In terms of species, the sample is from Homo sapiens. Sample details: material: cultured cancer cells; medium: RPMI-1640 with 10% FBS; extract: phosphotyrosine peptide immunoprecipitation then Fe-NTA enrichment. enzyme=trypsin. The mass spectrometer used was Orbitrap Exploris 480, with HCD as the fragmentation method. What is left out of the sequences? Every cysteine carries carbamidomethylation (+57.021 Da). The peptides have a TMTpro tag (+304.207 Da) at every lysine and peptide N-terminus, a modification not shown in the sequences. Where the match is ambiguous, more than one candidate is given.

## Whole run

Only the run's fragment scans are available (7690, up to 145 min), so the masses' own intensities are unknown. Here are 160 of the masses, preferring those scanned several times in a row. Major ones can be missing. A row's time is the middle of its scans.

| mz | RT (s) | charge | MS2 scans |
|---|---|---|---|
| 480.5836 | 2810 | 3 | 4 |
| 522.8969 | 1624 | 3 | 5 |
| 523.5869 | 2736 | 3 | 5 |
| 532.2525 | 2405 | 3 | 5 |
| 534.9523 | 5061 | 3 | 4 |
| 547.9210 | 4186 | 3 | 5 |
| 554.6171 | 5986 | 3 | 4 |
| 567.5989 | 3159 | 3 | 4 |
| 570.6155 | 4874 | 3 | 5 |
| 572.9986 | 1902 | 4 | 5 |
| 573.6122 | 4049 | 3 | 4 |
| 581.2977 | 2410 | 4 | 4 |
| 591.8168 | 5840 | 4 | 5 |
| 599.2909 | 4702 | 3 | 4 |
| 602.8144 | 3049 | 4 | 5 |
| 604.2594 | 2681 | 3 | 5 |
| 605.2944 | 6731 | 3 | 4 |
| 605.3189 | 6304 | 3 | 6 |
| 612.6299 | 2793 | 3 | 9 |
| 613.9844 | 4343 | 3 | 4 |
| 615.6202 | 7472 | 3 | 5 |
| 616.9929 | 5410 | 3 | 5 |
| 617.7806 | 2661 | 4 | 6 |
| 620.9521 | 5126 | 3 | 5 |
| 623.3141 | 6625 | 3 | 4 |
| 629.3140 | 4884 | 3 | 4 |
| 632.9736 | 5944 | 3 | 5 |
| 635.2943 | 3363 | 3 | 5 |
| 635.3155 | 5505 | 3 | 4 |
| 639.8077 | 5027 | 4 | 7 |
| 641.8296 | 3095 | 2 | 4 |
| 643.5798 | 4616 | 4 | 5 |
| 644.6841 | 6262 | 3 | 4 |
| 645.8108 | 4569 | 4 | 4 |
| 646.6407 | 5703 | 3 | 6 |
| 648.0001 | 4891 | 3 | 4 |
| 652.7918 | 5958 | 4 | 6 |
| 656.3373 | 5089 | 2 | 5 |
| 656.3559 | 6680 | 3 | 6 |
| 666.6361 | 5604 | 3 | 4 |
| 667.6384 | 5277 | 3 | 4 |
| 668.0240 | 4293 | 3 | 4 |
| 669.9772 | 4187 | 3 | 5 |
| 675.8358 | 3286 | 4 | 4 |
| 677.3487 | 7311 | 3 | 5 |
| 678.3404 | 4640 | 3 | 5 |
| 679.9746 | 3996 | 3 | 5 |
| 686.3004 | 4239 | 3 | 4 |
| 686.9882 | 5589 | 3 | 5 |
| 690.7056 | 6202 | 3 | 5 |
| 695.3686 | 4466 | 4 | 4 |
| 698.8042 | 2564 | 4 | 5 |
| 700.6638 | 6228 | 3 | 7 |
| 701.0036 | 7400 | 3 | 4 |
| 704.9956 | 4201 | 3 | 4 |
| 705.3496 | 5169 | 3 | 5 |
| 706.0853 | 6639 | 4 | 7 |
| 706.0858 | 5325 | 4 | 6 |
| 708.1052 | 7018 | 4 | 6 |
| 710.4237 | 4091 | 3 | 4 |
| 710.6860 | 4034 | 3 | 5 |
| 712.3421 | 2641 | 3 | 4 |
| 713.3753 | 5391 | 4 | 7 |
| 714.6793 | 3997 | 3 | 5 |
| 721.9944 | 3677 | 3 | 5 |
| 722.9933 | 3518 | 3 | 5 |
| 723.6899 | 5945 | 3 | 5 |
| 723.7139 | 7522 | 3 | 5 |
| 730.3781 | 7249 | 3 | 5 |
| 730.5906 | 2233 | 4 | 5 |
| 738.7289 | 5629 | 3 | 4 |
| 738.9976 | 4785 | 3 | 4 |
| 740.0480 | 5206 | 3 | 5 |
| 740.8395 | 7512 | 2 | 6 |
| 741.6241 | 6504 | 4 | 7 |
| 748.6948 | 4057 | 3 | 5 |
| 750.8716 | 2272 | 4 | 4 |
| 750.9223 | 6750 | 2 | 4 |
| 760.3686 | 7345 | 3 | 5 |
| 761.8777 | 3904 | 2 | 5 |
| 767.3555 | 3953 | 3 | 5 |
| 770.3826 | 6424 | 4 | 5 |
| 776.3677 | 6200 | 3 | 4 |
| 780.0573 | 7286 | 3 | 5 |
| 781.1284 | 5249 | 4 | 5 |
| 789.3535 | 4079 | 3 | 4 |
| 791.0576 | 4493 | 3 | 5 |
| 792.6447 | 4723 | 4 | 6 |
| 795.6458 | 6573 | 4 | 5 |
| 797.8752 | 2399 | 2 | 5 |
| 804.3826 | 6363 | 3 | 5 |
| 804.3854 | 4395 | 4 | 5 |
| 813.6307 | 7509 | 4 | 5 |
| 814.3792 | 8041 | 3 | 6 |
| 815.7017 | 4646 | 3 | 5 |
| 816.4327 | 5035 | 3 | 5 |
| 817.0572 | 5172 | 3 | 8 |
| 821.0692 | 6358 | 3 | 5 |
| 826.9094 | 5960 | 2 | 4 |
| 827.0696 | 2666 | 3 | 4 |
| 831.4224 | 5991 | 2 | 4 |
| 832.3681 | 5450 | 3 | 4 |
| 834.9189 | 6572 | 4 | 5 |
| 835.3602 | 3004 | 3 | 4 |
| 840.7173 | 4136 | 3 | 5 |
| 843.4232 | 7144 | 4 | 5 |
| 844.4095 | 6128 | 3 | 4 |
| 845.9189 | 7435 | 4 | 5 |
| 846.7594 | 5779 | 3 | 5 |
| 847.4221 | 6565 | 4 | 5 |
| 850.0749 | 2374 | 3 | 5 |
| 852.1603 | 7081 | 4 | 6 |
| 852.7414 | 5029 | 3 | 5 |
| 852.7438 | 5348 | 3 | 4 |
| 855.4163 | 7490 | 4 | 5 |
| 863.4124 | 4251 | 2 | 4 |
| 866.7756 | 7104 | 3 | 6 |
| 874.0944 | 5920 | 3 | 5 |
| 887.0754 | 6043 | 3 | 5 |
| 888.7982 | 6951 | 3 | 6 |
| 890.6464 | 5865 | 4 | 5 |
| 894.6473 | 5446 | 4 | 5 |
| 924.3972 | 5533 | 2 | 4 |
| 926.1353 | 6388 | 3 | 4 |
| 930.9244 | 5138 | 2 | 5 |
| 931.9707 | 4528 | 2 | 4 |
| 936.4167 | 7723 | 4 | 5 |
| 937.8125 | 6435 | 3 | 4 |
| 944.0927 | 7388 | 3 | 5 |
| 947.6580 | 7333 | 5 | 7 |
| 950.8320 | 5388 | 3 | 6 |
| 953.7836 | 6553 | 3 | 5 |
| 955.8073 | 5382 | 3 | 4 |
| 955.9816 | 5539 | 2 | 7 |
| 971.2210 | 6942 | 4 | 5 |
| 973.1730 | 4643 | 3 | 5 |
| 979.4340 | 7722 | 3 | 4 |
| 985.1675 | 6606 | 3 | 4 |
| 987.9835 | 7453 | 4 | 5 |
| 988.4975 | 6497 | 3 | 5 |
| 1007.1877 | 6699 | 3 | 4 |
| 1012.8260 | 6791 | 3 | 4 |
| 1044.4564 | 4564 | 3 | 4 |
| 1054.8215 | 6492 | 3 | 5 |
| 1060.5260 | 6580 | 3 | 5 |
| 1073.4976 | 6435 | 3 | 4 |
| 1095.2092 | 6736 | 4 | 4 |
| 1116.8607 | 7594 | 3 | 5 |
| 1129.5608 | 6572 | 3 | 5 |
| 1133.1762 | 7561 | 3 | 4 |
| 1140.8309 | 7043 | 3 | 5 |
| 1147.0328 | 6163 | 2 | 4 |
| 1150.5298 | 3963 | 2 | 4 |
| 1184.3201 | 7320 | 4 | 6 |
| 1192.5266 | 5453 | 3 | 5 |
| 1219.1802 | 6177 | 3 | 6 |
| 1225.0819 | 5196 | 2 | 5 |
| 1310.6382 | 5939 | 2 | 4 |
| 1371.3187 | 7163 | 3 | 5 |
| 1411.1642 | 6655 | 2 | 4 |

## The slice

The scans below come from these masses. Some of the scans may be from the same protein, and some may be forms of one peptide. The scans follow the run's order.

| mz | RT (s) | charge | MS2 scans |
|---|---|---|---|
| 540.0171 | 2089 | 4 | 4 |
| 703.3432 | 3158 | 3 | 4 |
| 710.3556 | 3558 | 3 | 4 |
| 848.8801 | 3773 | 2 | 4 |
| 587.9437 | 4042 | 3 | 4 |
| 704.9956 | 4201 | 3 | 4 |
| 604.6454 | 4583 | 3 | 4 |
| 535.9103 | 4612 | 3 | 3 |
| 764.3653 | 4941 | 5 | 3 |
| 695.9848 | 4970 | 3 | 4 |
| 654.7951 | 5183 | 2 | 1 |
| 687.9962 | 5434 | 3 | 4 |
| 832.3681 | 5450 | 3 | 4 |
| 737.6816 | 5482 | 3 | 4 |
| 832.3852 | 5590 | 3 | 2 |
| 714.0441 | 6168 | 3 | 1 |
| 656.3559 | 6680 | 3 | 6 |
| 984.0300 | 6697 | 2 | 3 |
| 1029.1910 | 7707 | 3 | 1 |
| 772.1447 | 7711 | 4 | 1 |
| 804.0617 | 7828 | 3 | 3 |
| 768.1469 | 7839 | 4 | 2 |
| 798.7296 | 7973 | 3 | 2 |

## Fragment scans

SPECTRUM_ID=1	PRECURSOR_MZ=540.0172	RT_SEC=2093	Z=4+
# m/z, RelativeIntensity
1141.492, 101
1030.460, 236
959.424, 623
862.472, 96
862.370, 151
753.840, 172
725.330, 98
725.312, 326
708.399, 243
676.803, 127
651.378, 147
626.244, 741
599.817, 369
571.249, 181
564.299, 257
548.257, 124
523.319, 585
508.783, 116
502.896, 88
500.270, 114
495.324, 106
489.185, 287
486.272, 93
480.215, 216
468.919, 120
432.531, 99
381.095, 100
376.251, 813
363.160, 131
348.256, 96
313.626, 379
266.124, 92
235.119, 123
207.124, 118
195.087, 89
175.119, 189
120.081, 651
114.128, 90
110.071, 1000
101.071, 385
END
Peak annotations: 175.119 y_1, 489.185 y_3, 626.244 y_4, 313.626 y_4^2, 725.312 y_5, 363.160 y_5^2, 862.370 y_6, 959.424 y_7, 480.215 y_7^2, 1030.460 y_8, 432.531 y_10^3, 676.803 y_11^2, 725.330 y_12^2, 753.840 y_13^2, 502.896 y_13^3, 376.251 b_1, 523.319 b_2, 651.378 b_3, 708.399 b_4, 862.472 b_6, 500.270 b_7^2, 564.299 b_8^2, 599.817 b_9^2, 1141.492 y_9-NH3, 571.249 y_9-NH3^2, 348.256 a_1, 495.324 a_2, 195.087 int GH, 207.124 int PH-CO, 235.119 int PH, 266.124 int HQ, 381.095 int HY[Phospho], 101.071 Q immonium, 110.071 H immonium, 120.081 F immonium
Possible peptides:
  AFQGPGHQAPHVHY[Phospho]AR (confidence 0.99)
Source protein: Receptor tyrosine-protein kinase erbB-3 (ERBB3, P21860)

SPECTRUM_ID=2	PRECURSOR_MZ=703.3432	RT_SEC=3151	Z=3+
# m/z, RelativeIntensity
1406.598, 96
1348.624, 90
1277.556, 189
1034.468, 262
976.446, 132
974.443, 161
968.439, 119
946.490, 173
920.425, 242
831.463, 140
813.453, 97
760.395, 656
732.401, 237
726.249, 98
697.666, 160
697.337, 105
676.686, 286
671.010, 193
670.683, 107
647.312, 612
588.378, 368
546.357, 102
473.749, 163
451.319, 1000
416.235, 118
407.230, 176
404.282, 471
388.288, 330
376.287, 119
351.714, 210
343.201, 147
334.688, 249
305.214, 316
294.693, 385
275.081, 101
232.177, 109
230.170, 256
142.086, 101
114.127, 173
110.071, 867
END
Peak annotations: 451.319 y_1, 588.378 y_2, 294.693 y_2^2, 351.714 y_3^2, 831.463 y_4, 416.235 y_4^2, 946.490 y_5, 473.749 y_5^2, 1348.624 y_8, 404.282 b_1, 647.312 b_2, 760.395 b_3, 920.425 b_4, 1034.468 b_5, 1277.556 b_7, 1406.598 b_8, 343.201 y_3-NH3^2, 813.453 y_4-H2O, 407.230 y_4-H2O^2, 376.287 a_1, 732.401 a_3, 670.683 p-H3PO4^3, 697.337 p-H2O^3, 697.666 p-NH3^3, 275.081 int CN, 110.071 H immonium, 305.214 tag ion
Possible peptides:
  VY[Phospho]LCNQDENHK (confidence 0.99)
Source protein: Desmocollin-2 (DSC2, Q02487)

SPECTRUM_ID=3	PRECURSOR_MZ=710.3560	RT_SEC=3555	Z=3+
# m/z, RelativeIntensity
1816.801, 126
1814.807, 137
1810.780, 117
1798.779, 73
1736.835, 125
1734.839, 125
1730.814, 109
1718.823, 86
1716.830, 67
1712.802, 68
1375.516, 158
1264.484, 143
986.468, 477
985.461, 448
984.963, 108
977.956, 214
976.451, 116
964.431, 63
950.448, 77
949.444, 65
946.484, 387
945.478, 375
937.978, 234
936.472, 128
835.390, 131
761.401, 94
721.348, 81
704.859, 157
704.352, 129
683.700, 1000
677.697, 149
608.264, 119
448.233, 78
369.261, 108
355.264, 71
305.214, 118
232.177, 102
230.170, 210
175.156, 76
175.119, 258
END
Peak annotations: 175.119 y_1, 448.233 y_3, 608.264 y_4, 721.348 y_5, 835.390 y_6, 964.431 y_7, 1264.484 y_9, 369.261 b_1^2, 704.859 b_6^2, 761.401 b_7^2, 1375.516 y_10-NH3, 677.697 p-H3PO4^3, 704.352 p-H2O^3, 305.214 tag ion
Possible peptides:
  KQGY[Phospho]ENLCCLR (confidence 0.99)
Source protein: Protein BUD31 homolog (BUD31, P41223)

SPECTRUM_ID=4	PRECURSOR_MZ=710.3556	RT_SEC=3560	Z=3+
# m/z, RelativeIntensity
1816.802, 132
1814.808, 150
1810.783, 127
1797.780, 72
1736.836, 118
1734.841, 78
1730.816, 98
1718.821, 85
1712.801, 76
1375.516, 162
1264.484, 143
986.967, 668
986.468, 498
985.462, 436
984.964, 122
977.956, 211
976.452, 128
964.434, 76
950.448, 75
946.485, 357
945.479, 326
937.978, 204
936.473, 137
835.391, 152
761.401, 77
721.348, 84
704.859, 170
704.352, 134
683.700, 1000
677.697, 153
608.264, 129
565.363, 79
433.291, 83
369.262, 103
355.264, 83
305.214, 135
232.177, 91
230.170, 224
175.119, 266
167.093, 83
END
Same precursor as scan 3 and at about the same time. Recurring here: that scan's b_6^2, b_7^2, y_1, y_4, y_5, y_6, y_7 and y_9.
Peak annotations: 175.119 y_1, 608.264 y_4, 721.348 y_5, 835.391 y_6, 964.434 y_7, 1264.484 y_9, 369.262 b_1^2, 433.291 b_2^2, 704.859 b_6^2, 761.401 b_7^2, 1375.516 y_10-NH3, 677.697 p-H3PO4^3, 704.352 p-H2O^3, 305.214 tag ion
Possible peptides:
  KQGY[Phospho]ENLCCLR (confidence 0.99)
Source protein: Protein BUD31 homolog (BUD31, P41223)

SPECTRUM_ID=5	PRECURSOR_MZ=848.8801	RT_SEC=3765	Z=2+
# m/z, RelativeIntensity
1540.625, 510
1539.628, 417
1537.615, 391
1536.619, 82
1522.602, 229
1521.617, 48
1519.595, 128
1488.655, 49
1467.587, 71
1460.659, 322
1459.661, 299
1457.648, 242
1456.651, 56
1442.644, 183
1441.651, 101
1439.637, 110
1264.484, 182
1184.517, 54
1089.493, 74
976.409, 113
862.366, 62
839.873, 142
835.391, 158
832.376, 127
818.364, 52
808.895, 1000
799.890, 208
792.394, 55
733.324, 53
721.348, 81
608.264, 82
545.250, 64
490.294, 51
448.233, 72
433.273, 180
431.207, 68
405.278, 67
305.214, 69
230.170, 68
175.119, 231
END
Compared with scan 4, the neutral mass is about 432.30 Da lighter. The peaks in common include that scan's y_1, y_4, y_5, y_6 and y_9.
Peak annotations: 175.119 y_1, 448.233 y_3, 608.264 y_4, 721.348 y_5, 835.391 y_6, 1264.484 y_9, 433.273 b_1, 490.294 b_2, 733.324 b_3, 862.366 b_4, 976.409 b_5, 1089.493 b_6, 431.207 y_3-NH3, 818.364 y_6-NH3, 405.278 a_1, 799.890 p-H3PO4^2, 839.873 p-H2O^2, 305.214 tag ion
Possible peptides:
  QGY[Phospho]ENLCCLR (confidence 0.99)
Source protein: Protein BUD31 homolog (BUD31, P41223)

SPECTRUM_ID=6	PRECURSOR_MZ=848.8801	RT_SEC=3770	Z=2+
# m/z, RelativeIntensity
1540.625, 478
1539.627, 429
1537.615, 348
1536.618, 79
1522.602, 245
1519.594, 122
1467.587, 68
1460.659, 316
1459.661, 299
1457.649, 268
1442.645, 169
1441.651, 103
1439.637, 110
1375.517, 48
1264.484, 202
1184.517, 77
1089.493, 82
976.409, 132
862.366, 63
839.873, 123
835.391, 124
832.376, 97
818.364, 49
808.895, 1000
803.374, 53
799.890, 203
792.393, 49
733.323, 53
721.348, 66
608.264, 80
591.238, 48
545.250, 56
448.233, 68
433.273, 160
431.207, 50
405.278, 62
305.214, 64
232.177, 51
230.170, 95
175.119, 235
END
The same precursor as scan 5 and at about the same time. Recurring here: that scan's b_5, b_6, y_1, y_3, y_4, y_5, y_6 and y_9.
Peak annotations: 175.119 y_1, 448.233 y_3, 608.264 y_4, 721.348 y_5, 835.391 y_6, 1264.484 y_9, 433.273 b_1, 733.323 b_3, 862.366 b_4, 976.409 b_5, 1089.493 b_6, 431.207 y_3-NH3, 591.238 y_4-NH3, 818.364 y_6-NH3, 405.278 a_1, 799.890 p-H3PO4^2, 839.873 p-H2O^2, 305.214 tag ion
Possible peptides:
  QGY[Phospho]ENLCCLR (confidence 0.99)
Source protein: Protein BUD31 homolog (BUD31, P41223)

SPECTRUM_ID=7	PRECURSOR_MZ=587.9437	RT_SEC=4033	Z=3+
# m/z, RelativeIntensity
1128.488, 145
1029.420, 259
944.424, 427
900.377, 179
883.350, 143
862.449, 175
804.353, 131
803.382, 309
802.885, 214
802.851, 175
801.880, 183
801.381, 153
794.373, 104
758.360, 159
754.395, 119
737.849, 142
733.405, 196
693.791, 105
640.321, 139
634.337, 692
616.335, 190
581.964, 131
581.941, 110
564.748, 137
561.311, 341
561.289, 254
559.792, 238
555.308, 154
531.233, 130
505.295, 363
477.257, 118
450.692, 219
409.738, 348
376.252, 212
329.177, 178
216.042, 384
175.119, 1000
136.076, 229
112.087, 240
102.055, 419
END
Peak annotations: 175.119 y_1, 329.177 y_4^2, 900.377 y_5, 450.692 y_5^2, 1029.420 y_6, 1128.488 y_7, 564.748 y_7^2, 693.791 y_9^2, 376.252 b_1, 505.295 b_2, 634.337 b_3, 733.405 b_4, 862.449 b_5, 477.257 y_3-NH3, 640.321 y_4-NH3, 883.350 y_5-NH3, 581.941 p-H2O^3, 102.055 E immonium, 112.087 R-NH3 immonium, 136.076 Y immonium, 216.042 Y(ph) immonium
Possible peptides:
  AEEVEY[Phospho]YYRR (confidence 0.95)
Source protein: Kinesin light chain 2 (KLC2, Q9H0B6)

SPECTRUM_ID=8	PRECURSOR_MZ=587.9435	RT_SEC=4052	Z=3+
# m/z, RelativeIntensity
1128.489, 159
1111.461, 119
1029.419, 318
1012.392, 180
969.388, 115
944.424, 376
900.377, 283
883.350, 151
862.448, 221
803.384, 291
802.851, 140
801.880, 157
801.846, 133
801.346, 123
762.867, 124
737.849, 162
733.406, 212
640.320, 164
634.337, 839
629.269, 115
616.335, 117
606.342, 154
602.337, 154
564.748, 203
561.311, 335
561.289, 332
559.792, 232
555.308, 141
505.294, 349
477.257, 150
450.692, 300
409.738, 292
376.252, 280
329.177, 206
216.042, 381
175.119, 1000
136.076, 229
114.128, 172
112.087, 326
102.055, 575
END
Same precursor as scan 7 and at about the same time. Recurring here: that scan's b_5, y_1, y_4^2, y_5, y_5^2, y_6, y_7 and y_7^2.
Peak annotations: 175.119 y_1, 329.177 y_4^2, 900.377 y_5, 450.692 y_5^2, 1029.419 y_6, 1128.489 y_7, 564.748 y_7^2, 629.269 y_8^2, 376.252 b_1, 505.294 b_2, 634.337 b_3, 733.406 b_4, 862.448 b_5, 477.257 y_3-NH3, 640.320 y_4-NH3, 883.350 y_5-NH3, 1012.392 y_6-NH3, 1111.461 y_7-NH3, 606.342 a_3, 102.055 E immonium, 112.087 R-NH3 immonium, 136.076 Y immonium, 216.042 Y(ph) immonium
Possible peptides:
  AEEVEY[Phospho]YYRR (confidence 0.90)
  AEEVEYY[Phospho]YRR (confidence 0.05)
Source protein: Kinesin light chain 2 (KLC2, Q9H0B6)

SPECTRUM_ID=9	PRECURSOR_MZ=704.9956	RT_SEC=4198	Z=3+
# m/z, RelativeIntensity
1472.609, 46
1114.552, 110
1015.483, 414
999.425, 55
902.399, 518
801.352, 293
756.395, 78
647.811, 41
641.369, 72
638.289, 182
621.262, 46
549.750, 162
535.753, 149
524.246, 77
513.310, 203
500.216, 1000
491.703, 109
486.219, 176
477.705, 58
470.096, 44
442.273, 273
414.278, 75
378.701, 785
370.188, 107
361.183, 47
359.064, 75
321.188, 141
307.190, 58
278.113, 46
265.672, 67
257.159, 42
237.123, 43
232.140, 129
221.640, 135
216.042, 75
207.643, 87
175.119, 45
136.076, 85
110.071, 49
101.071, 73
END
Peak annotations: 175.119 y_1, 232.140 y_2, 361.183 y_3, 524.246 y_4, 638.289 y_5, 801.352 y_6, 902.399 y_7, 1015.483 y_8, 1114.552 y_9, 1472.609 y_11, 442.273 b_1, 221.640 b_1^2, 513.310 b_2, 257.159 b_2^2, 641.369 b_3, 321.188 b_3^2, 756.395 b_4, 378.701 b_4^2, 999.425 b_5, 500.216 b_5^2, 549.750 b_6^2, 621.262 y_5-NH3, 370.188 b_4-NH3^2, 491.703 b_5-NH3^2, 647.811 b_8-H2O^2, 414.278 a_1, 278.113 int YN, 359.064 int DY[Phospho], 101.071 Q immonium, 110.071 H immonium, 136.076 Y immonium, 216.042 Y(ph) immonium
Possible peptides:
  HAQDY[Phospho]VLTYNYEGR (confidence 0.99)
Source protein: Desmocollin-2 (DSC2, Q02487)

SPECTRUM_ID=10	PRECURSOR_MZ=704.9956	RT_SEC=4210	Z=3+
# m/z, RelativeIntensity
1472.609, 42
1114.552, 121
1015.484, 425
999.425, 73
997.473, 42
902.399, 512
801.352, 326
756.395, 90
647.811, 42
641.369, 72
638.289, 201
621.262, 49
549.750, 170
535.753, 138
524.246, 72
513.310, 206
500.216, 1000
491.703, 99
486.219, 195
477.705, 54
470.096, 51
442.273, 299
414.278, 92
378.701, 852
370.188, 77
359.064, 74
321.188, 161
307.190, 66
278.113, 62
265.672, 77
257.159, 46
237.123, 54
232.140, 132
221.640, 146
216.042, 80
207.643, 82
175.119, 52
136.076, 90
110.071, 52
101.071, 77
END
The same precursor as scan 9 and at about the same time. The peaks in common include scan 9's y_2, y_4, y_5, y_6, y_7, y_8, y_9 and y_11.
Peak annotations: 175.119 y_1, 232.140 y_2, 524.246 y_4, 638.289 y_5, 801.352 y_6, 902.399 y_7, 1015.484 y_8, 1114.552 y_9, 1472.609 y_11, 442.273 b_1, 221.640 b_1^2, 513.310 b_2, 257.159 b_2^2, 641.369 b_3, 321.188 b_3^2, 756.395 b_4, 378.701 b_4^2, 999.425 b_5, 500.216 b_5^2, 549.750 b_6^2, 621.262 y_5-NH3, 997.473 y_8-H2O, 370.188 b_4-NH3^2, 491.703 b_5-NH3^2, 647.811 b_8-H2O^2, 414.278 a_1, 278.113 int YN, 359.064 int DY[Phospho], 101.071 Q immonium, 110.071 H immonium, 136.076 Y immonium, 216.042 Y(ph) immonium
Possible peptides:
  HAQDY[Phospho]VLTYNYEGR (confidence 0.99)
Source protein: Desmocollin-2 (DSC2, Q02487)

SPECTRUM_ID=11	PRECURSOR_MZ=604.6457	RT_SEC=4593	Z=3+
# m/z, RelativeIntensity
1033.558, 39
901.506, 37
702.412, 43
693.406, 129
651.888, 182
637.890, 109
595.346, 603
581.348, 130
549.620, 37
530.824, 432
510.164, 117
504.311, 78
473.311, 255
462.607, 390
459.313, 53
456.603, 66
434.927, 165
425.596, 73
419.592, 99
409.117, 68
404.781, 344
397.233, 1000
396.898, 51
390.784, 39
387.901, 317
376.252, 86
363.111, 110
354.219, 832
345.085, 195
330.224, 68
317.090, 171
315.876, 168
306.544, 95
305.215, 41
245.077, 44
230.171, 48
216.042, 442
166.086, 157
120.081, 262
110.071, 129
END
Peak annotations: 166.086 y_1, 409.117 y_2, 510.164 y_3, 376.252 b_1, 404.781 b_2^2, 473.311 b_3^2, 530.824 b_4^2, 595.346 b_5^2, 651.888 b_6^2, 702.412 b_7^2, 693.406 b_7-H2O^2, 110.071 H immonium, 120.081 F immonium, 216.042 Y(ph) immonium, 305.215 tag ion
Possible peptides:
  AKHDELTY[Phospho]F (confidence 0.99)
Source protein: Cystatin-B (CSTB, P04080)

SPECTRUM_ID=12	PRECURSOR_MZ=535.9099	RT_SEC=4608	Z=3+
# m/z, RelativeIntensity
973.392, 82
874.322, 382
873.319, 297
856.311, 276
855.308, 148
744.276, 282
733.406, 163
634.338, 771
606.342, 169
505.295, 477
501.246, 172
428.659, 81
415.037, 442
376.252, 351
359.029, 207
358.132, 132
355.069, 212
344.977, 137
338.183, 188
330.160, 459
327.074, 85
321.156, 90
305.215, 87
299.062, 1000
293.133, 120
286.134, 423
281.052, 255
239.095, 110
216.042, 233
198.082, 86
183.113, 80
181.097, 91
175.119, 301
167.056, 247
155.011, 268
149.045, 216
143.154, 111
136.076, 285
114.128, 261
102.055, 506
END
Against scan 8, the neutral mass is about 156.10 Da lighter. Shared peaks include scan 8's b_1, b_2, b_3, b_4 and y_1. Moved by the same mass: scan 8's y_5 to 744.276 (y_4 here), y_6 to 873.319 (y_5 here).
Peak annotations: 175.119 y_1, 338.183 y_2, 501.246 y_3, 744.276 y_4, 873.319 y_5, 376.252 b_1, 505.295 b_2, 634.338 b_3, 733.406 b_4, 321.156 y_2-NH3, 855.308 y_5-H2O, 606.342 a_3, 102.055 E immonium, 136.076 Y immonium, 216.042 Y(ph) immonium, 305.215 tag ion
Possible peptides:
  AEEVEY[Phospho]YYR (confidence 0.95)
Source protein: Kinesin light chain 2 (KLC2, Q9H0B6)

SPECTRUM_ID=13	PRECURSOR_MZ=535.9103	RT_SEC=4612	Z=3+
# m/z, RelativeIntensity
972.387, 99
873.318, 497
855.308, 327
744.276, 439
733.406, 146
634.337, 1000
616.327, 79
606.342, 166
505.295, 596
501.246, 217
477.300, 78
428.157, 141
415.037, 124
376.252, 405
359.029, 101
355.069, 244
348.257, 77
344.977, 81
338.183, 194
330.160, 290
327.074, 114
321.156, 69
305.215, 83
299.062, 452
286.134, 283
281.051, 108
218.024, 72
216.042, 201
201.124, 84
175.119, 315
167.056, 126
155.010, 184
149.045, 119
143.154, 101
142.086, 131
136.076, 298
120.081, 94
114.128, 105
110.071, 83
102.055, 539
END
The same precursor as scan 12 and at about the same time. The peaks in common include that scan's b_2, b_3, b_4, y_1, y_2, y_3, y_4 and y_5.
Peak annotations: 175.119 y_1, 338.183 y_2, 501.246 y_3, 744.276 y_4, 873.318 y_5, 972.387 y_6, 376.252 b_1, 505.295 b_2, 634.337 b_3, 733.406 b_4, 321.156 y_2-NH3, 855.308 y_5-H2O, 428.157 y_5-H2O^2, 616.327 b_3-H2O, 348.257 a_1, 477.300 a_2, 606.342 a_3, 102.055 E immonium, 136.076 Y immonium, 216.042 Y(ph) immonium, 305.215 tag ion
Possible peptides:
  AEEVEY[Phospho]YYR (confidence 0.95)
Source protein: Kinesin light chain 2 (KLC2, Q9H0B6)

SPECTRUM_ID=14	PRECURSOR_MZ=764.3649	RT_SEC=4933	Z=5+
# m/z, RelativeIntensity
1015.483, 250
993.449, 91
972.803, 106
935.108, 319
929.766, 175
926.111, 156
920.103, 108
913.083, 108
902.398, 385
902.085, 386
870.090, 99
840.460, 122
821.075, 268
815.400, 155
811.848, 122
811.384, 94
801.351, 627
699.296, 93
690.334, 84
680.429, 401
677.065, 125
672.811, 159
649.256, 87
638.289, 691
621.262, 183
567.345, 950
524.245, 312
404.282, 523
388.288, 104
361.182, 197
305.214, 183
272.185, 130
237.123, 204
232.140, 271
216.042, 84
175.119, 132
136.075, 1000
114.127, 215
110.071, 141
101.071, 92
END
Relative to scan 9, the neutral mass is about 1704.82 Da heavier. Shared peaks include that scan's y_1, y_2, y_3, y_4, y_5, y_6, y_7 and y_8.
Peak annotations: 175.119 y_1, 232.140 y_2, 361.182 y_3, 524.245 y_4, 638.289 y_5, 801.351 y_6, 902.398 y_7, 1015.483 y_8, 993.449 y_21^3, 404.282 b_1, 567.345 b_2, 680.429 b_3, 840.460 b_4, 821.075 b_15^3, 902.085 b_16^3, 935.108 b_17^3, 972.803 b_18^3, 621.262 y_5-NH3, 101.071 Q immonium, 110.071 H immonium, 136.075 Y immonium, 216.042 Y(ph) immonium, 305.214 tag ion
Possible peptides:
  VYLCNQDENHKHAQDY[Phospho]VLTYNYEGR (confidence 0.99)
Source protein: Desmocollin-2 (DSC2, Q02487)

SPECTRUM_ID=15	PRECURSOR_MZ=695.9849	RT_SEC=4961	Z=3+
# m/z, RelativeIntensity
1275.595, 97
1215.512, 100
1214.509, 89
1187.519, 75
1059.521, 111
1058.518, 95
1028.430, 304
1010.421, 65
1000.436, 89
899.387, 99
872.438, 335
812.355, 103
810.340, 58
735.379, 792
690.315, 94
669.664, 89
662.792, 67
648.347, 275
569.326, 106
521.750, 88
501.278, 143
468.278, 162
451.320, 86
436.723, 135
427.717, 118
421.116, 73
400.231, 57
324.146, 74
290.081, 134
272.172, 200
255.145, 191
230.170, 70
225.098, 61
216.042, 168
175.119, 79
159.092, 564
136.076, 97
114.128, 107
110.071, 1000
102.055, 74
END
Peak annotations: 175.119 y_1, 272.172 y_2, 400.231 y_3, 501.278 y_4, 648.347 y_5, 735.379 y_6, 872.438 y_7, 436.723 y_7^2, 1058.518 y_8, 468.278 b_1, 569.326 b_2, 812.355 b_3, 899.387 b_4, 1028.430 b_5, 1214.509 b_6, 255.145 y_2-NH3, 427.717 y_7-H2O^2, 1010.421 b_5-H2O, 1000.436 a_5, 690.315 p-NH3^3, 225.098 int HS, 324.146 int WH, 102.055 E immonium, 110.071 H immonium, 136.076 Y immonium, 159.092 W immonium, 216.042 Y(ph) immonium, 1059.521 y_8 M+1, 1215.512 b_6 M+1
Possible peptides:
  YTY[Phospho]SEWHSFTQPR (confidence 0.99)
Source protein: Desmocollin-2 (DSC2, Q02487) (or a close relative)

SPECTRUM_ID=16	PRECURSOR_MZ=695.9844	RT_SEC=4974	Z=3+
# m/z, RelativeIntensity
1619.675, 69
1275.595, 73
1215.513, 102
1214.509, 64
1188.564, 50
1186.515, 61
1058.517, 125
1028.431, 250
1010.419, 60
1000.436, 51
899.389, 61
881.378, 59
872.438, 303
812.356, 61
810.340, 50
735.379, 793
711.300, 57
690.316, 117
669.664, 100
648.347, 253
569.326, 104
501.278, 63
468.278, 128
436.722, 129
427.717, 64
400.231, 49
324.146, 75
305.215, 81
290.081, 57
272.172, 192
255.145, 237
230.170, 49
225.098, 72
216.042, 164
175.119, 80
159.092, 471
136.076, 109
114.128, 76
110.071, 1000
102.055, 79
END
Same precursor as scan 15 and at about the same time. Recurring here: that scan's y_2, y_3, y_4, y_5, y_6, y_7, y_7^2 and y_8.
Peak annotations: 175.119 y_1, 272.172 y_2, 400.231 y_3, 501.278 y_4, 648.347 y_5, 735.379 y_6, 872.438 y_7, 436.722 y_7^2, 1058.517 y_8, 468.278 b_1, 569.326 b_2, 812.356 b_3, 899.389 b_4, 1028.431 b_5, 1214.509 b_6, 255.145 y_2-NH3, 427.717 y_7-H2O^2, 881.378 b_4-H2O, 1010.419 b_5-H2O, 1000.436 a_5, 1186.515 a_6, 690.316 p-NH3^3, 225.098 int HS, 324.146 int WH, 102.055 E immonium, 110.071 H immonium, 136.076 Y immonium, 159.092 W immonium, 216.042 Y(ph) immonium, 305.215 tag ion
Possible peptides:
  YTY[Phospho]SEWHSFTQPR (confidence 0.99)
Source protein: Desmocollin-2 (DSC2, Q02487) (or a close relative)

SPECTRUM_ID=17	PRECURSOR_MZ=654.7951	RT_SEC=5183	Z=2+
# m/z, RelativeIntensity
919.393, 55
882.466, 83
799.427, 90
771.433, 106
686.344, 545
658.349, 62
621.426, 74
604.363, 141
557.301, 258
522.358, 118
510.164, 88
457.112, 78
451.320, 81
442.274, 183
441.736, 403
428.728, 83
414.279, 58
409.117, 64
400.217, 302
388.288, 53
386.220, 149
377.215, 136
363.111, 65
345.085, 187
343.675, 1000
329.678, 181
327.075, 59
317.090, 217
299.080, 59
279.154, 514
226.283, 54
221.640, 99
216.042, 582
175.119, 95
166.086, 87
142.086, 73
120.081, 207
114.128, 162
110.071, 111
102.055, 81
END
Relative to scan 11, this peptide measures about 503.34 Da lighter. Recurring here: that scan's y_1, y_2 and y_3. Shifted by that mass, divided by the ion's charge: that scan's b_6^2 to 400.217 (b_4^2 here).
Peak annotations: 166.086 y_1, 409.117 y_2, 510.164 y_3, 442.274 b_1, 557.301 b_2, 686.344 b_3, 799.427 b_4, 400.217 b_4^2, 882.466 b_5-H2O, 441.736 b_5-H2O^2, 414.279 a_1, 658.349 a_3, 771.433 a_4, 102.055 E immonium, 110.071 H immonium, 120.081 F immonium, 216.042 Y(ph) immonium
Possible peptides:
  HDELTY[Phospho]F (confidence 0.85)
  HDELT[Phospho]YF (confidence 0.10)
Source protein: Cystatin-B (CSTB, P04080)

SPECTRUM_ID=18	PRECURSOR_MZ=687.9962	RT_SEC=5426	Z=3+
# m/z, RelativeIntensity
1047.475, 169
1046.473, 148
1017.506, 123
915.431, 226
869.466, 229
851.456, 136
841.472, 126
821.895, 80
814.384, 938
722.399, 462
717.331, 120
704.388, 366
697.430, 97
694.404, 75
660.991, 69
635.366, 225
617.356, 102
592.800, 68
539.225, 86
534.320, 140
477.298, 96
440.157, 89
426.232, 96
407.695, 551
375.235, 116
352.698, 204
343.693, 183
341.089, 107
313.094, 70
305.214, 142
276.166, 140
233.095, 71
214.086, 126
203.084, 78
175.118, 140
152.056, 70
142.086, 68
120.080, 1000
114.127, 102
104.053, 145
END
Peak annotations: 175.118 y_1, 276.166 y_2, 375.235 y_3, 717.331 y_5, 814.384 y_6, 407.695 y_6^2, 915.431 y_7, 1046.473 y_8, 477.298 b_2, 534.320 b_3, 635.366 b_4, 722.399 b_5, 869.466 b_6, 617.356 b_4-H2O, 704.388 b_5-H2O, 851.456 b_6-H2O, 694.404 a_5, 841.472 a_6, 233.095 int MT, 313.094 int PY[Phospho]-CO, 341.089 int PY[Phospho], 440.157 int PY[Phospho]V, 539.225 int PY[Phospho]VV, 104.053 M immonium, 120.080 F immonium, 305.214 tag ion, 1047.475 y_8 M+1
Possible peptides:
  TAGTSFM[Oxidation]MTPY[Phospho]VVTR (confidence 0.95)
Source protein: Mitogen-activated protein kinase 8 (MAPK8, P45983) (or a close relative)

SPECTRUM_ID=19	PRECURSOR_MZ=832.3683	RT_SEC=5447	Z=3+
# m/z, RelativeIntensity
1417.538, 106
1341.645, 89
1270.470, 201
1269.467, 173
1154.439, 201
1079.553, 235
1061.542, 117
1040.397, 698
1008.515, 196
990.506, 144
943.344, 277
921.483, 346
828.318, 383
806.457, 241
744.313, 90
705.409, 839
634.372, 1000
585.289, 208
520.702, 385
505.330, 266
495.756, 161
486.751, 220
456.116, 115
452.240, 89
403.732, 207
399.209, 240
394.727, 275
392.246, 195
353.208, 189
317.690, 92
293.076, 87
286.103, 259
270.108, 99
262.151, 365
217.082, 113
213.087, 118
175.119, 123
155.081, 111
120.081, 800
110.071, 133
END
Peak annotations: 175.119 y_1, 262.151 y_2, 399.209 y_3, 585.289 y_4, 828.318 y_5, 943.344 y_6, 1040.397 y_7, 520.702 y_7^2, 1154.439 y_8, 1269.467 y_9, 392.246 b_1, 505.330 b_2, 634.372 b_3, 705.409 b_4, 806.457 b_5, 921.483 b_6, 1008.515 b_7, 1079.553 b_8, 1341.645 b_10, 990.506 b_7-H2O, 1061.542 b_8-H2O, 213.087 int PD, 217.082 int TD, 456.116 int PDY[Phospho], 110.071 H immonium, 120.081 F immonium, 1270.470 y_9 M+1
Possible peptides:
  SLEATDSAFDNPDY[Phospho]WHSR (confidence 0.99)
Source protein: Receptor tyrosine-protein kinase erbB-3 (ERBB3, P21860)

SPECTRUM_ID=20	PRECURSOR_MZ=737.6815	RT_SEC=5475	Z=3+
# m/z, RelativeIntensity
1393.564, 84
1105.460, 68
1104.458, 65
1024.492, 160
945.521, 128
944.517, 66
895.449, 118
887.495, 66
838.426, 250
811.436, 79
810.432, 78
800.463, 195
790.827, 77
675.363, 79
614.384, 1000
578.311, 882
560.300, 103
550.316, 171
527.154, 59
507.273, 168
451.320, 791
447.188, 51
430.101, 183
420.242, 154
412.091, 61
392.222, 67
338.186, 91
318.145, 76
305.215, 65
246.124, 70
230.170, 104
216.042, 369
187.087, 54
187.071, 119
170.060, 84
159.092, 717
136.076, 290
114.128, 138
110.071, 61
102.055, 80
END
Peak annotations: 451.320 y_1, 614.384 y_2, 800.463 y_3, 887.495 y_4, 944.517 y_5, 420.242 b_1, 507.273 b_2, 578.311 b_3, 675.363 b_4, 838.426 b_5, 895.449 b_6, 1024.492 b_7, 392.222 y_3-NH3^2, 560.300 b_3-H2O, 1393.564 b_10-H2O, 550.316 a_3, 810.432 a_5, 187.071 int GE, 318.145 int PYG, 412.091 int GEY[Phospho]-H2O, 430.101 int GEY[Phospho], 447.188 int PYGE, 102.055 E immonium, 136.076 Y immonium, 159.092 W immonium, 216.042 Y(ph) immonium, 305.215 tag ion, 811.436 a_5 M+1
Possible peptides:
  DSAPYGEY[Phospho]GSWYK (confidence 0.99)
Source protein: Kinesin light chain 2 (KLC2, Q9H0B6)

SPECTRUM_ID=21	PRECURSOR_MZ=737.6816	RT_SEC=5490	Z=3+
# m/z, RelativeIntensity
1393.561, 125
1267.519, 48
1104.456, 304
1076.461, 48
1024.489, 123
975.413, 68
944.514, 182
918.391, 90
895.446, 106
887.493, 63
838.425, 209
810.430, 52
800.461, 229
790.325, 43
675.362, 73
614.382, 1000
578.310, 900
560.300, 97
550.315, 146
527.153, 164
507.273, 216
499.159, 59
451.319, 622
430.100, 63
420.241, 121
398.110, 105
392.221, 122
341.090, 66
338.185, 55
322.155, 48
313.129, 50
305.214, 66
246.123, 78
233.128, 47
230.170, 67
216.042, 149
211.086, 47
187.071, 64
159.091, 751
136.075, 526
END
Same precursor as scan 20 and at about the same time. Recurring here: that scan's b_5, b_6, b_7, y_1, y_2, y_3, y_4 and y_5.
Peak annotations: 451.319 y_1, 614.382 y_2, 800.461 y_3, 887.493 y_4, 944.514 y_5, 420.241 b_1, 507.273 b_2, 578.310 b_3, 675.362 b_4, 838.425 b_5, 895.446 b_6, 1024.489 b_7, 1267.519 b_8, 392.221 y_3-NH3^2, 560.300 b_3-H2O, 1393.561 b_10-H2O, 550.315 a_3, 810.430 a_5, 187.071 int GE, 430.100 int GEY[Phospho], 136.075 Y immonium, 159.091 W immonium, 216.042 Y(ph) immonium, 305.214 tag ion
Possible peptides:
  DSAPYGEY[Phospho]GSWYK (confidence 0.80)
  DSAPY[Phospho]GEYGSWYK (confidence 0.15)
Source protein: Kinesin light chain 2 (KLC2, Q9H0B6)

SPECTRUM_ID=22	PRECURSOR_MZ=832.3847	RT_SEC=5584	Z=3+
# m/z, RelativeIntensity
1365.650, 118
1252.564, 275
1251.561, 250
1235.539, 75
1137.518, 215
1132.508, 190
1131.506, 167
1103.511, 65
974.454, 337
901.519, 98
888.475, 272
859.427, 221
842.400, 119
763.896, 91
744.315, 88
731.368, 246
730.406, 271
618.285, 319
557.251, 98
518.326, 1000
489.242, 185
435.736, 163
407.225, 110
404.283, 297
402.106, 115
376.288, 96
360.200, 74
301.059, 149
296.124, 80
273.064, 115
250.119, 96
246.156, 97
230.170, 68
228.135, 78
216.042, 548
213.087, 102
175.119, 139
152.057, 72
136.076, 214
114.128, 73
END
Peak annotations: 175.119 y_1, 246.156 y_2, 360.200 y_3, 489.242 y_4, 618.285 y_5, 731.368 y_6, 859.427 y_7, 974.454 y_8, 1137.518 y_9, 1251.561 y_10, 404.283 b_1, 518.326 b_2, 730.406 b_4, 888.475 b_6, 1131.506 b_7, 842.400 y_7-NH3, 376.288 a_1, 1103.511 a_7, 213.087 int PD, 228.135 int IN, 273.064 int GY[Phospho]-CO, 301.059 int GY[Phospho], 402.106 int TGY[Phospho], 136.076 Y immonium, 216.042 Y(ph) immonium, 1132.508 b_7 M+1, 1252.564 y_10 M+1
Possible peptides:
  VNPDTGY[Phospho]INYDQLEENAR (confidence 0.70)
  VNPDT[Phospho]GYINYDQLEENAR (confidence 0.25)
Source protein: Serine hydroxymethyltransferase, cytosolic (SHMT1, P34896)

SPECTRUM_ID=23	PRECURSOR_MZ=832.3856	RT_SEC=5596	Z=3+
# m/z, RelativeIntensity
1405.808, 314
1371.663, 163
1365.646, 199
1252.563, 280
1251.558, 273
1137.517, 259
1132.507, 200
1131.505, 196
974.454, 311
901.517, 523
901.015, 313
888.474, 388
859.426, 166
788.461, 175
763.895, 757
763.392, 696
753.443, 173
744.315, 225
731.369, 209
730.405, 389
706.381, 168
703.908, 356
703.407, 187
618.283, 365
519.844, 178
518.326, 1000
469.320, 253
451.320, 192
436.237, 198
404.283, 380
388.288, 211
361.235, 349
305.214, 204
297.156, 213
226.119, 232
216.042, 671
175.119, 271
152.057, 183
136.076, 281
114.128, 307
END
Peak annotations: 175.119 y_1, 618.283 y_5, 731.369 y_6, 859.426 y_7, 974.454 y_8, 1137.517 y_9, 1251.558 y_10, 404.283 b_1, 518.326 b_2, 730.405 b_4, 888.474 b_6, 1131.505 b_7, 136.076 Y immonium, 216.042 Y(ph) immonium, 305.214 tag ion, 1132.507 b_7 M+1, 1252.563 y_10 M+1
Possible peptides:
  VNPDTGY[Phospho]INYDQLEENAR (confidence 0.99)
Source protein: Serine hydroxymethyltransferase, cytosolic (SHMT1, P34896)

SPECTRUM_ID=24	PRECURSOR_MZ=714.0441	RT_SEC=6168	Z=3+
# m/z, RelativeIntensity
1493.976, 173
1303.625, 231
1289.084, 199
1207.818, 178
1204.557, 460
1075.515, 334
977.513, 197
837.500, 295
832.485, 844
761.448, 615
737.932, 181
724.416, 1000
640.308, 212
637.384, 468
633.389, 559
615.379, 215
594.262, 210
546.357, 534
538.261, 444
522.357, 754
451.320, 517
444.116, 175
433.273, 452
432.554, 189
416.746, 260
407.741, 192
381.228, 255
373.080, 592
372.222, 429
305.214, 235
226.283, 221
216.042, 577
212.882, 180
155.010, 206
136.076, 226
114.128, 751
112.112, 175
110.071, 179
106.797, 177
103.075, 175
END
Peak annotations: 451.320 y_1, 522.357 y_2, 637.384 y_3, 724.416 y_4, 837.500 y_5, 433.273 b_1, 546.357 b_2, 633.389 b_3, 761.448 b_4, 832.485 b_5, 1075.515 b_6, 1204.557 b_7, 1303.625 b_8, 615.379 b_3-H2O, 373.080 int Y[Phospho]E, 444.116 int AY[Phospho]E, 136.076 Y immonium, 216.042 Y(ph) immonium, 305.214 tag ion
Possible peptides:
  QISQAY[Phospho]EVLSDAK (confidence 0.99)
Source protein: DnaJ homolog subfamily A member 1 (DNAJA1, P31689)

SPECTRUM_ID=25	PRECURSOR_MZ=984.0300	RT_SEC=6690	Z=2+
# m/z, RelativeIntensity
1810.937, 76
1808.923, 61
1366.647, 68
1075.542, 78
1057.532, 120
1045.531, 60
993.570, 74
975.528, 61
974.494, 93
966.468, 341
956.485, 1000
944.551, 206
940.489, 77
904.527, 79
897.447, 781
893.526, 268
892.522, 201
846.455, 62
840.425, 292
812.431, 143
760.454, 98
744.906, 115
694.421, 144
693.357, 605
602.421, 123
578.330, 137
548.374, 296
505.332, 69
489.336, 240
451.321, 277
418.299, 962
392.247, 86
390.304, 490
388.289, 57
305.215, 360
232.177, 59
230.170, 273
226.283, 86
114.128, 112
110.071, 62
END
Peak annotations: 451.321 y_1, 694.421 y_3, 892.522 y_5, 993.570 y_6, 418.299 b_1, 489.336 b_2, 602.421 b_3, 974.494 b_5, 1075.542 b_6, 956.485 b_5-H2O, 1057.532 b_6-H2O, 390.304 a_1, 305.215 tag ion
Possible peptides:
  IALY[Phospho]ETPTGWK (confidence 0.99)
Source protein: Phosphoglucomutase-1 (PGM1, P36871)

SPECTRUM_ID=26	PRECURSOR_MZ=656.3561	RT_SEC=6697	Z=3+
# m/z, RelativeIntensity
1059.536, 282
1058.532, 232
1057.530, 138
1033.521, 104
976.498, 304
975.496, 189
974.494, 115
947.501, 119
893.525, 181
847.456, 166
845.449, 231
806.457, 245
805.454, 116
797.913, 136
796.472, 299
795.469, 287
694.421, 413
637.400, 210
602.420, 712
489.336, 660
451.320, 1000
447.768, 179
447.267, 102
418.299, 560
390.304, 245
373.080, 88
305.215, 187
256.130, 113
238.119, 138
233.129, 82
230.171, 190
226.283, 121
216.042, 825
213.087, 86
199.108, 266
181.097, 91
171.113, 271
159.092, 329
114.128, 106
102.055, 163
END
Same neutral mass as scan 25, in a different charge state and at about the same time. The peaks in common include that scan's b_1, b_2, b_3, b_5, y_1 and y_3.
Peak annotations: 451.320 y_1, 637.400 y_2, 694.421 y_3, 795.469 y_4, 418.299 b_1, 489.336 b_2, 602.420 b_3, 845.449 b_4, 974.494 b_5, 1057.530 b_6-H2O, 390.304 a_1, 171.113 int TP-CO, 181.097 int TP-H2O, 199.108 int TP, 238.119 int PTG-H2O, 256.130 int PTG, 373.080 int Y[Phospho]E, 102.055 E immonium, 159.092 W immonium, 216.042 Y(ph) immonium, 305.215 tag ion
Possible peptides:
  IALY[Phospho]ETPTGWK (confidence 0.99)
Source protein: Phosphoglucomutase-1 (PGM1, P36871)

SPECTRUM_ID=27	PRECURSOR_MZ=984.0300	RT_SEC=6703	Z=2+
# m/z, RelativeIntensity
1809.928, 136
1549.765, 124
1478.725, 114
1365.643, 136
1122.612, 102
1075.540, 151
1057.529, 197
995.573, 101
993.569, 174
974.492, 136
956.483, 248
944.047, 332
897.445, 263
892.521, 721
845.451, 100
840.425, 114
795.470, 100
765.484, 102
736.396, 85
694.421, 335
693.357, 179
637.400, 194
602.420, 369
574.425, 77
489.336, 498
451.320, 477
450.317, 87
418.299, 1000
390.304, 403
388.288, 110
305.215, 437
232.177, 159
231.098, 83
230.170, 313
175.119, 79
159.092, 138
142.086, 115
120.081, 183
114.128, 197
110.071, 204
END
Same precursor as scan 25 and at about the same time. Recurring here: scan 25's b_2, b_3, b_5, b_6, y_1, y_3, y_5 and y_6.
Peak annotations: 451.320 y_1, 637.400 y_2, 694.421 y_3, 795.470 y_4, 892.521 y_5, 993.569 y_6, 1122.612 y_7, 1365.643 y_8, 1478.725 y_9, 1549.765 y_10, 418.299 b_1, 489.336 b_2, 602.420 b_3, 845.451 b_4, 974.492 b_5, 1075.540 b_6, 956.483 b_5-H2O, 1057.529 b_6-H2O, 390.304 a_1, 574.425 a_3, 231.098 int ET, 159.092 W immonium, 305.215 tag ion
Possible peptides:
  IALY[Phospho]ETPTGWK (confidence 0.99)
Source protein: Phosphoglucomutase-1 (PGM1, P36871)

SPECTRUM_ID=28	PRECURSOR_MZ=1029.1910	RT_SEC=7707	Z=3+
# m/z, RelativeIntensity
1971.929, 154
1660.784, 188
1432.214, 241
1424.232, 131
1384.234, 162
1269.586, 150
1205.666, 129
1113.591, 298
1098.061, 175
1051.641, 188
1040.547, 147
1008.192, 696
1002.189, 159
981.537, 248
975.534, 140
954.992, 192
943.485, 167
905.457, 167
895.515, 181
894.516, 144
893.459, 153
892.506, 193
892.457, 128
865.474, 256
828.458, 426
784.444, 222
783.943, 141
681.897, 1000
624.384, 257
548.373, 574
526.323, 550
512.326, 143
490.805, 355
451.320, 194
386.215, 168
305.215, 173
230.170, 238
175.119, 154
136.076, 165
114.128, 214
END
Peak annotations: 175.119 y_1, 892.457 y_7, 490.805 b_3^2, 1051.641 b_4, 526.323 b_4^2, 624.384 b_6^2, 681.897 b_7^2, 783.943 b_9^2, 905.457 b_10^2, 954.992 b_11^2, 386.215 y_3-CH4SO, 828.458 y_7-CH4SO, 943.485 y_8-CH4SO, 1113.591 y_10-CH4SO, 136.076 Y immonium, 305.215 tag ion, 784.444 b_9^2 M+1
Possible peptides:
  NEKAPVDFGY[Phospho]VGIDSILEQM[Oxidation]R (confidence 0.90)
Source protein: Septin-9 (SEPTIN9, Q9UHD8)

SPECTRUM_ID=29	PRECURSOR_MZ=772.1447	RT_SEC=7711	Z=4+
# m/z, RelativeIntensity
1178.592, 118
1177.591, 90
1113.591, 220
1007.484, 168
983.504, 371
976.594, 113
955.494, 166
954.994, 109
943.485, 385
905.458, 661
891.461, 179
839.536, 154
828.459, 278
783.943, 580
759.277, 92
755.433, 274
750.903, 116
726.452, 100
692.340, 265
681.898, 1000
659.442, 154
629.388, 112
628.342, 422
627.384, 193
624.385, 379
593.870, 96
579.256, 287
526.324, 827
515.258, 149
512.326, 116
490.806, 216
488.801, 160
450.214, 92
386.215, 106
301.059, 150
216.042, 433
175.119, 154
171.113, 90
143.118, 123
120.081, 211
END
Same neutral mass as scan 28, in a different charge state and at about the same time. The peaks in common include that scan's b_3^2, b_4^2, b_6^2, b_7^2, b_9^2, b_10^2, b_11^2 and y_1.
Peak annotations: 175.119 y_1, 450.214 y_3, 579.256 y_4, 692.340 y_5, 1007.484 y_8, 1177.591 y_10, 490.806 b_3^2, 526.324 b_4^2, 624.385 b_6^2, 681.898 b_7^2, 755.433 b_8^2, 783.943 b_9^2, 905.458 b_10^2, 954.994 b_11^2, 983.504 b_12^2, 386.215 y_3-CH4SO, 515.258 y_4-CH4SO, 628.342 y_5-CH4SO, 828.459 y_7-CH4SO, 943.485 y_8-CH4SO, 1113.591 y_10-CH4SO, 143.118 int GI-CO, 171.113 int GI, 301.059 int GY[Phospho], 759.277 int PVDFGY[Phospho], 120.081 F immonium, 216.042 Y(ph) immonium, 955.494 b_11^2 M+1, 1178.592 y_10 M+1
Possible peptides:
  NEKAPVDFGY[Phospho]VGIDSILEQM[Oxidation]R (confidence 0.99)
Source protein: Septin-9 (SEPTIN9, Q9UHD8)

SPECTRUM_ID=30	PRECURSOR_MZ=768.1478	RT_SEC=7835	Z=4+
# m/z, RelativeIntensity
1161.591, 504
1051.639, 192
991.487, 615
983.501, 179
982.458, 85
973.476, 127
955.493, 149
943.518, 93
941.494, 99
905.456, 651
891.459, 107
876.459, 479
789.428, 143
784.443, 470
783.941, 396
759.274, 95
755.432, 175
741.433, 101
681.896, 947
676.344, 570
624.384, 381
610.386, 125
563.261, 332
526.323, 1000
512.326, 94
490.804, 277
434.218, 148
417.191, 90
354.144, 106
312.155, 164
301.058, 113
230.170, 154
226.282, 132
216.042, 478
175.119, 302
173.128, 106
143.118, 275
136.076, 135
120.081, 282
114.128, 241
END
Against scan 29, the neutral mass is about 15.99 Da lighter. Shared peaks include scan 29's b_4^2, b_6^2, b_7^2, b_8^2, b_9^2, b_10^2, b_12^2 and y_1. Shifted by that mass: scan 29's y_3 to 434.218, y_4 to 563.261, y_5 to 676.344, y_8 to 991.487, y_10 to 1161.591.
Peak annotations: 175.119 y_1, 434.218 y_3, 563.261 y_4, 676.344 y_5, 789.428 y_6, 876.459 y_7, 991.487 y_8, 1161.591 y_10, 490.804 b_3^2, 1051.639 b_4, 526.323 b_4^2, 624.384 b_6^2, 681.896 b_7^2, 755.432 b_8^2, 783.941 b_9^2, 905.456 b_10^2, 983.501 b_12^2, 417.191 y_3-NH3, 973.476 y_8-H2O, 301.058 int GY[Phospho], 312.155 int PVD, 759.274 int PVDFGY[Phospho], 120.081 F immonium, 136.076 Y immonium, 216.042 Y(ph) immonium, 784.443 b_9^2 M+1
Possible peptides:
  NEKAPVDFGY[Phospho]VGIDSILEQMR (confidence 0.99)
Source protein: Septin-9 (SEPTIN9, Q9UHD8)

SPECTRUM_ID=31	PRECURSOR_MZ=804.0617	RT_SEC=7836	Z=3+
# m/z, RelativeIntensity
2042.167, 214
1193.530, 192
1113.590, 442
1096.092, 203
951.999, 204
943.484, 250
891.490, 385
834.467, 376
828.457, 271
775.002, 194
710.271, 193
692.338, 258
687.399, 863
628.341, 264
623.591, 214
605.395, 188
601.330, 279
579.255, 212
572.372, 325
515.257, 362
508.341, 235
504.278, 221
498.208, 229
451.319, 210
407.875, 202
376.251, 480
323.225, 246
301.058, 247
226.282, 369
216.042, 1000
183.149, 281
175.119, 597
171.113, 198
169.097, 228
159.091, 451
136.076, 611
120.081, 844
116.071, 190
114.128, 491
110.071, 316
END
Relative to scan 29, the neutral mass is about 675.39 Da lighter. Recurring here: that scan's y_1, y_4 and y_5.
Peak annotations: 175.119 y_1, 579.255 y_4, 692.338 y_5, 376.251 b_1, 572.372 b_3, 687.399 b_4, 834.467 b_5, 891.490 b_6, 515.257 y_4-CH4SO, 628.341 y_5-CH4SO, 828.457 y_7-CH4SO, 943.484 y_8-CH4SO, 1113.590 y_10-CH4SO, 120.081 F immonium, 136.076 Y immonium, 216.042 Y(ph) immonium
Possible peptides:
  APVDFGY[Phospho]VGIDSILEQM[Oxidation]R (confidence 0.80)
  APVDFGYVGIDS[Phospho]ILEQM[Oxidation]R (confidence 0.10)
Source protein: Septin-9 (SEPTIN9, Q9UHD8)

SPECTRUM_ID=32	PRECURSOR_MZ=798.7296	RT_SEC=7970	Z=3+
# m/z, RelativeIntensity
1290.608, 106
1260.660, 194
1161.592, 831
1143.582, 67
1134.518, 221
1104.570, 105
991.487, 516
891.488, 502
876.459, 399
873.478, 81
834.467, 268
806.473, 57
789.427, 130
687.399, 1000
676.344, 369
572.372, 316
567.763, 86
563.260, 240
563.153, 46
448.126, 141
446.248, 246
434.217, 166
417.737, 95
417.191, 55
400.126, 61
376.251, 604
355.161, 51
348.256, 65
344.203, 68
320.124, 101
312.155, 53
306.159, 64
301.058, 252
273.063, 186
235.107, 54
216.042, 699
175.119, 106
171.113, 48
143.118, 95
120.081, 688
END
Against scan 30, the neutral mass is about 675.40 Da lighter. Shared peaks include scan 30's y_1, y_3, y_4, y_5, y_6, y_7, y_8 and y_10. Moved by the same mass: that scan's b_4 to 376.251 (b_1 here).
Peak annotations: 175.119 y_1, 306.159 y_2, 434.217 y_3, 563.260 y_4, 676.344 y_5, 789.427 y_6, 876.459 y_7, 991.487 y_8, 1104.570 y_9, 1161.592 y_10, 1260.660 y_11, 376.251 b_1, 572.372 b_3, 687.399 b_4, 834.467 b_5, 891.488 b_6, 1134.518 b_7, 1290.608 b_9, 417.191 y_3-NH3, 1143.582 y_10-H2O, 873.478 b_6-H2O, 348.256 a_1, 806.473 a_5, 143.118 int GI-CO, 171.113 int GI, 273.063 int GY[Phospho]-CO, 301.058 int GY[Phospho], 312.155 int PVD, 320.124 int DFG, 400.126 int GY[Phospho]V, 448.126 int FGY[Phospho], 563.153 int DFGY[Phospho], 120.081 F immonium, 216.042 Y(ph) immonium
Possible peptides:
  APVDFGY[Phospho]VGIDSILEQMR (confidence 0.99)
Source protein: Septin-9 (SEPTIN9, Q9UHD8)

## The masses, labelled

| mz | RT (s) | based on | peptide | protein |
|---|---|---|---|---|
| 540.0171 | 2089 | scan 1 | AFQGPGHQAPHVHY[Phospho]AR | ERBB3 |
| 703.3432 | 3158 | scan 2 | VY[Phospho]LCNQDENHK | DSC2 |
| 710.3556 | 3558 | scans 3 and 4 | KQGY[Phospho]ENLCCLR | BUD31 |
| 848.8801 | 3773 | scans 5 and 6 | QGY[Phospho]ENLCCLR | BUD31 |
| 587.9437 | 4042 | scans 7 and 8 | AEEVEY[Phospho]YYRR | KLC2 |
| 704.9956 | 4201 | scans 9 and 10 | HAQDY[Phospho]VLTYNYEGR | DSC2 |
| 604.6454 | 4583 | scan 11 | AKHDELTY[Phospho]F | CSTB |
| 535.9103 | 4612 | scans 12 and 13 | AEEVEY[Phospho]YYR | KLC2 |
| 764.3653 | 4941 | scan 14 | VYLCNQDENHKHAQDY[Phospho]VLTYNYEGR | DSC2 |
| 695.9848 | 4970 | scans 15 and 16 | YTY[Phospho]SEWHSFTQPR | DSC2 (or a close relative) |
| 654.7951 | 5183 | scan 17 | HDELTY[Phospho]F (site uncertain) | CSTB |
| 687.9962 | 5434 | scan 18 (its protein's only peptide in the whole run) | TAGTSFM[Oxidation]MTPY[Phospho]VVTR | MAPK8 (or a close relative) (rests on one peptide) |
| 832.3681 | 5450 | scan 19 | SLEATDSAFDNPDY[Phospho]WHSR | ERBB3 |
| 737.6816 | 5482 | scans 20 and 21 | DSAPYGEY[Phospho]GSWYK | KLC2 |
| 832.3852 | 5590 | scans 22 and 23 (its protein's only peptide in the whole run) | VNPDTGY[Phospho]INYDQLEENAR | SHMT1 (rests on one peptide) |
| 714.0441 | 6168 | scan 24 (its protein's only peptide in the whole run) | QISQAY[Phospho]EVLSDAK | DNAJA1 (rests on one peptide) |
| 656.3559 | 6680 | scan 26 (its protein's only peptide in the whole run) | IALY[Phospho]ETPTGWK | PGM1 (rests on one peptide) |
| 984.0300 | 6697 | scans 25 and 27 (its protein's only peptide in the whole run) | IALY[Phospho]ETPTGWK | PGM1 (rests on one peptide) |
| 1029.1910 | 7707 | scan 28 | NEKAPVDFGY[Phospho]VGIDSILEQM[Oxidation]R | SEPTIN9 |
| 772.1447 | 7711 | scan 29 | NEKAPVDFGY[Phospho]VGIDSILEQM[Oxidation]R | SEPTIN9 |
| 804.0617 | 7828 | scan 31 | APVDFGY[Phospho]VGIDSILEQM[Oxidation]R (site uncertain) | SEPTIN9 |
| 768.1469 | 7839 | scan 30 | NEKAPVDFGY[Phospho]VGIDSILEQMR | SEPTIN9 |
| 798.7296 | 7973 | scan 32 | APVDFGY[Phospho]VGIDSILEQMR | SEPTIN9 |

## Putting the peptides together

- Scans 1 and 19: 2 peptides of Receptor tyrosine-protein kinase erbB-3 (ERBB3, P21860). These scans cover residues 1294-1309 and 1315-1332 of its 1342 residues.
- Scans 2, 9, 10, 14, 15 and 16: 4 peptides of Desmocollin-2 (DSC2, Q02487). These scans cover residues 821-833 and 838-862 of its 901 residues. 1 of the peptides could also come from a close relative.
- Scans 3, 4, 5 and 6: 2 peptides of Protein BUD31 homolog (BUD31, P41223). These scans cover residues 94-104 of its 144 residues.
- Scans 7, 8, 12, 13, 20 and 21: 3 peptides of Kinesin light chain 2 (KLC2, Q9H0B6). These scans cover residues 340-349 and 427-439 of its 622 residues.
- Scans 11 and 17: 2 peptides of Cystatin-B (CSTB, P04080). These scans cover residues 90-98 of its 98 residues.
- Scans 28, 29, 30, 31 and 32: 2 peptides of Septin-9 (SEPTIN9, Q9UHD8). These scans cover residues 269-289 of its 586 residues.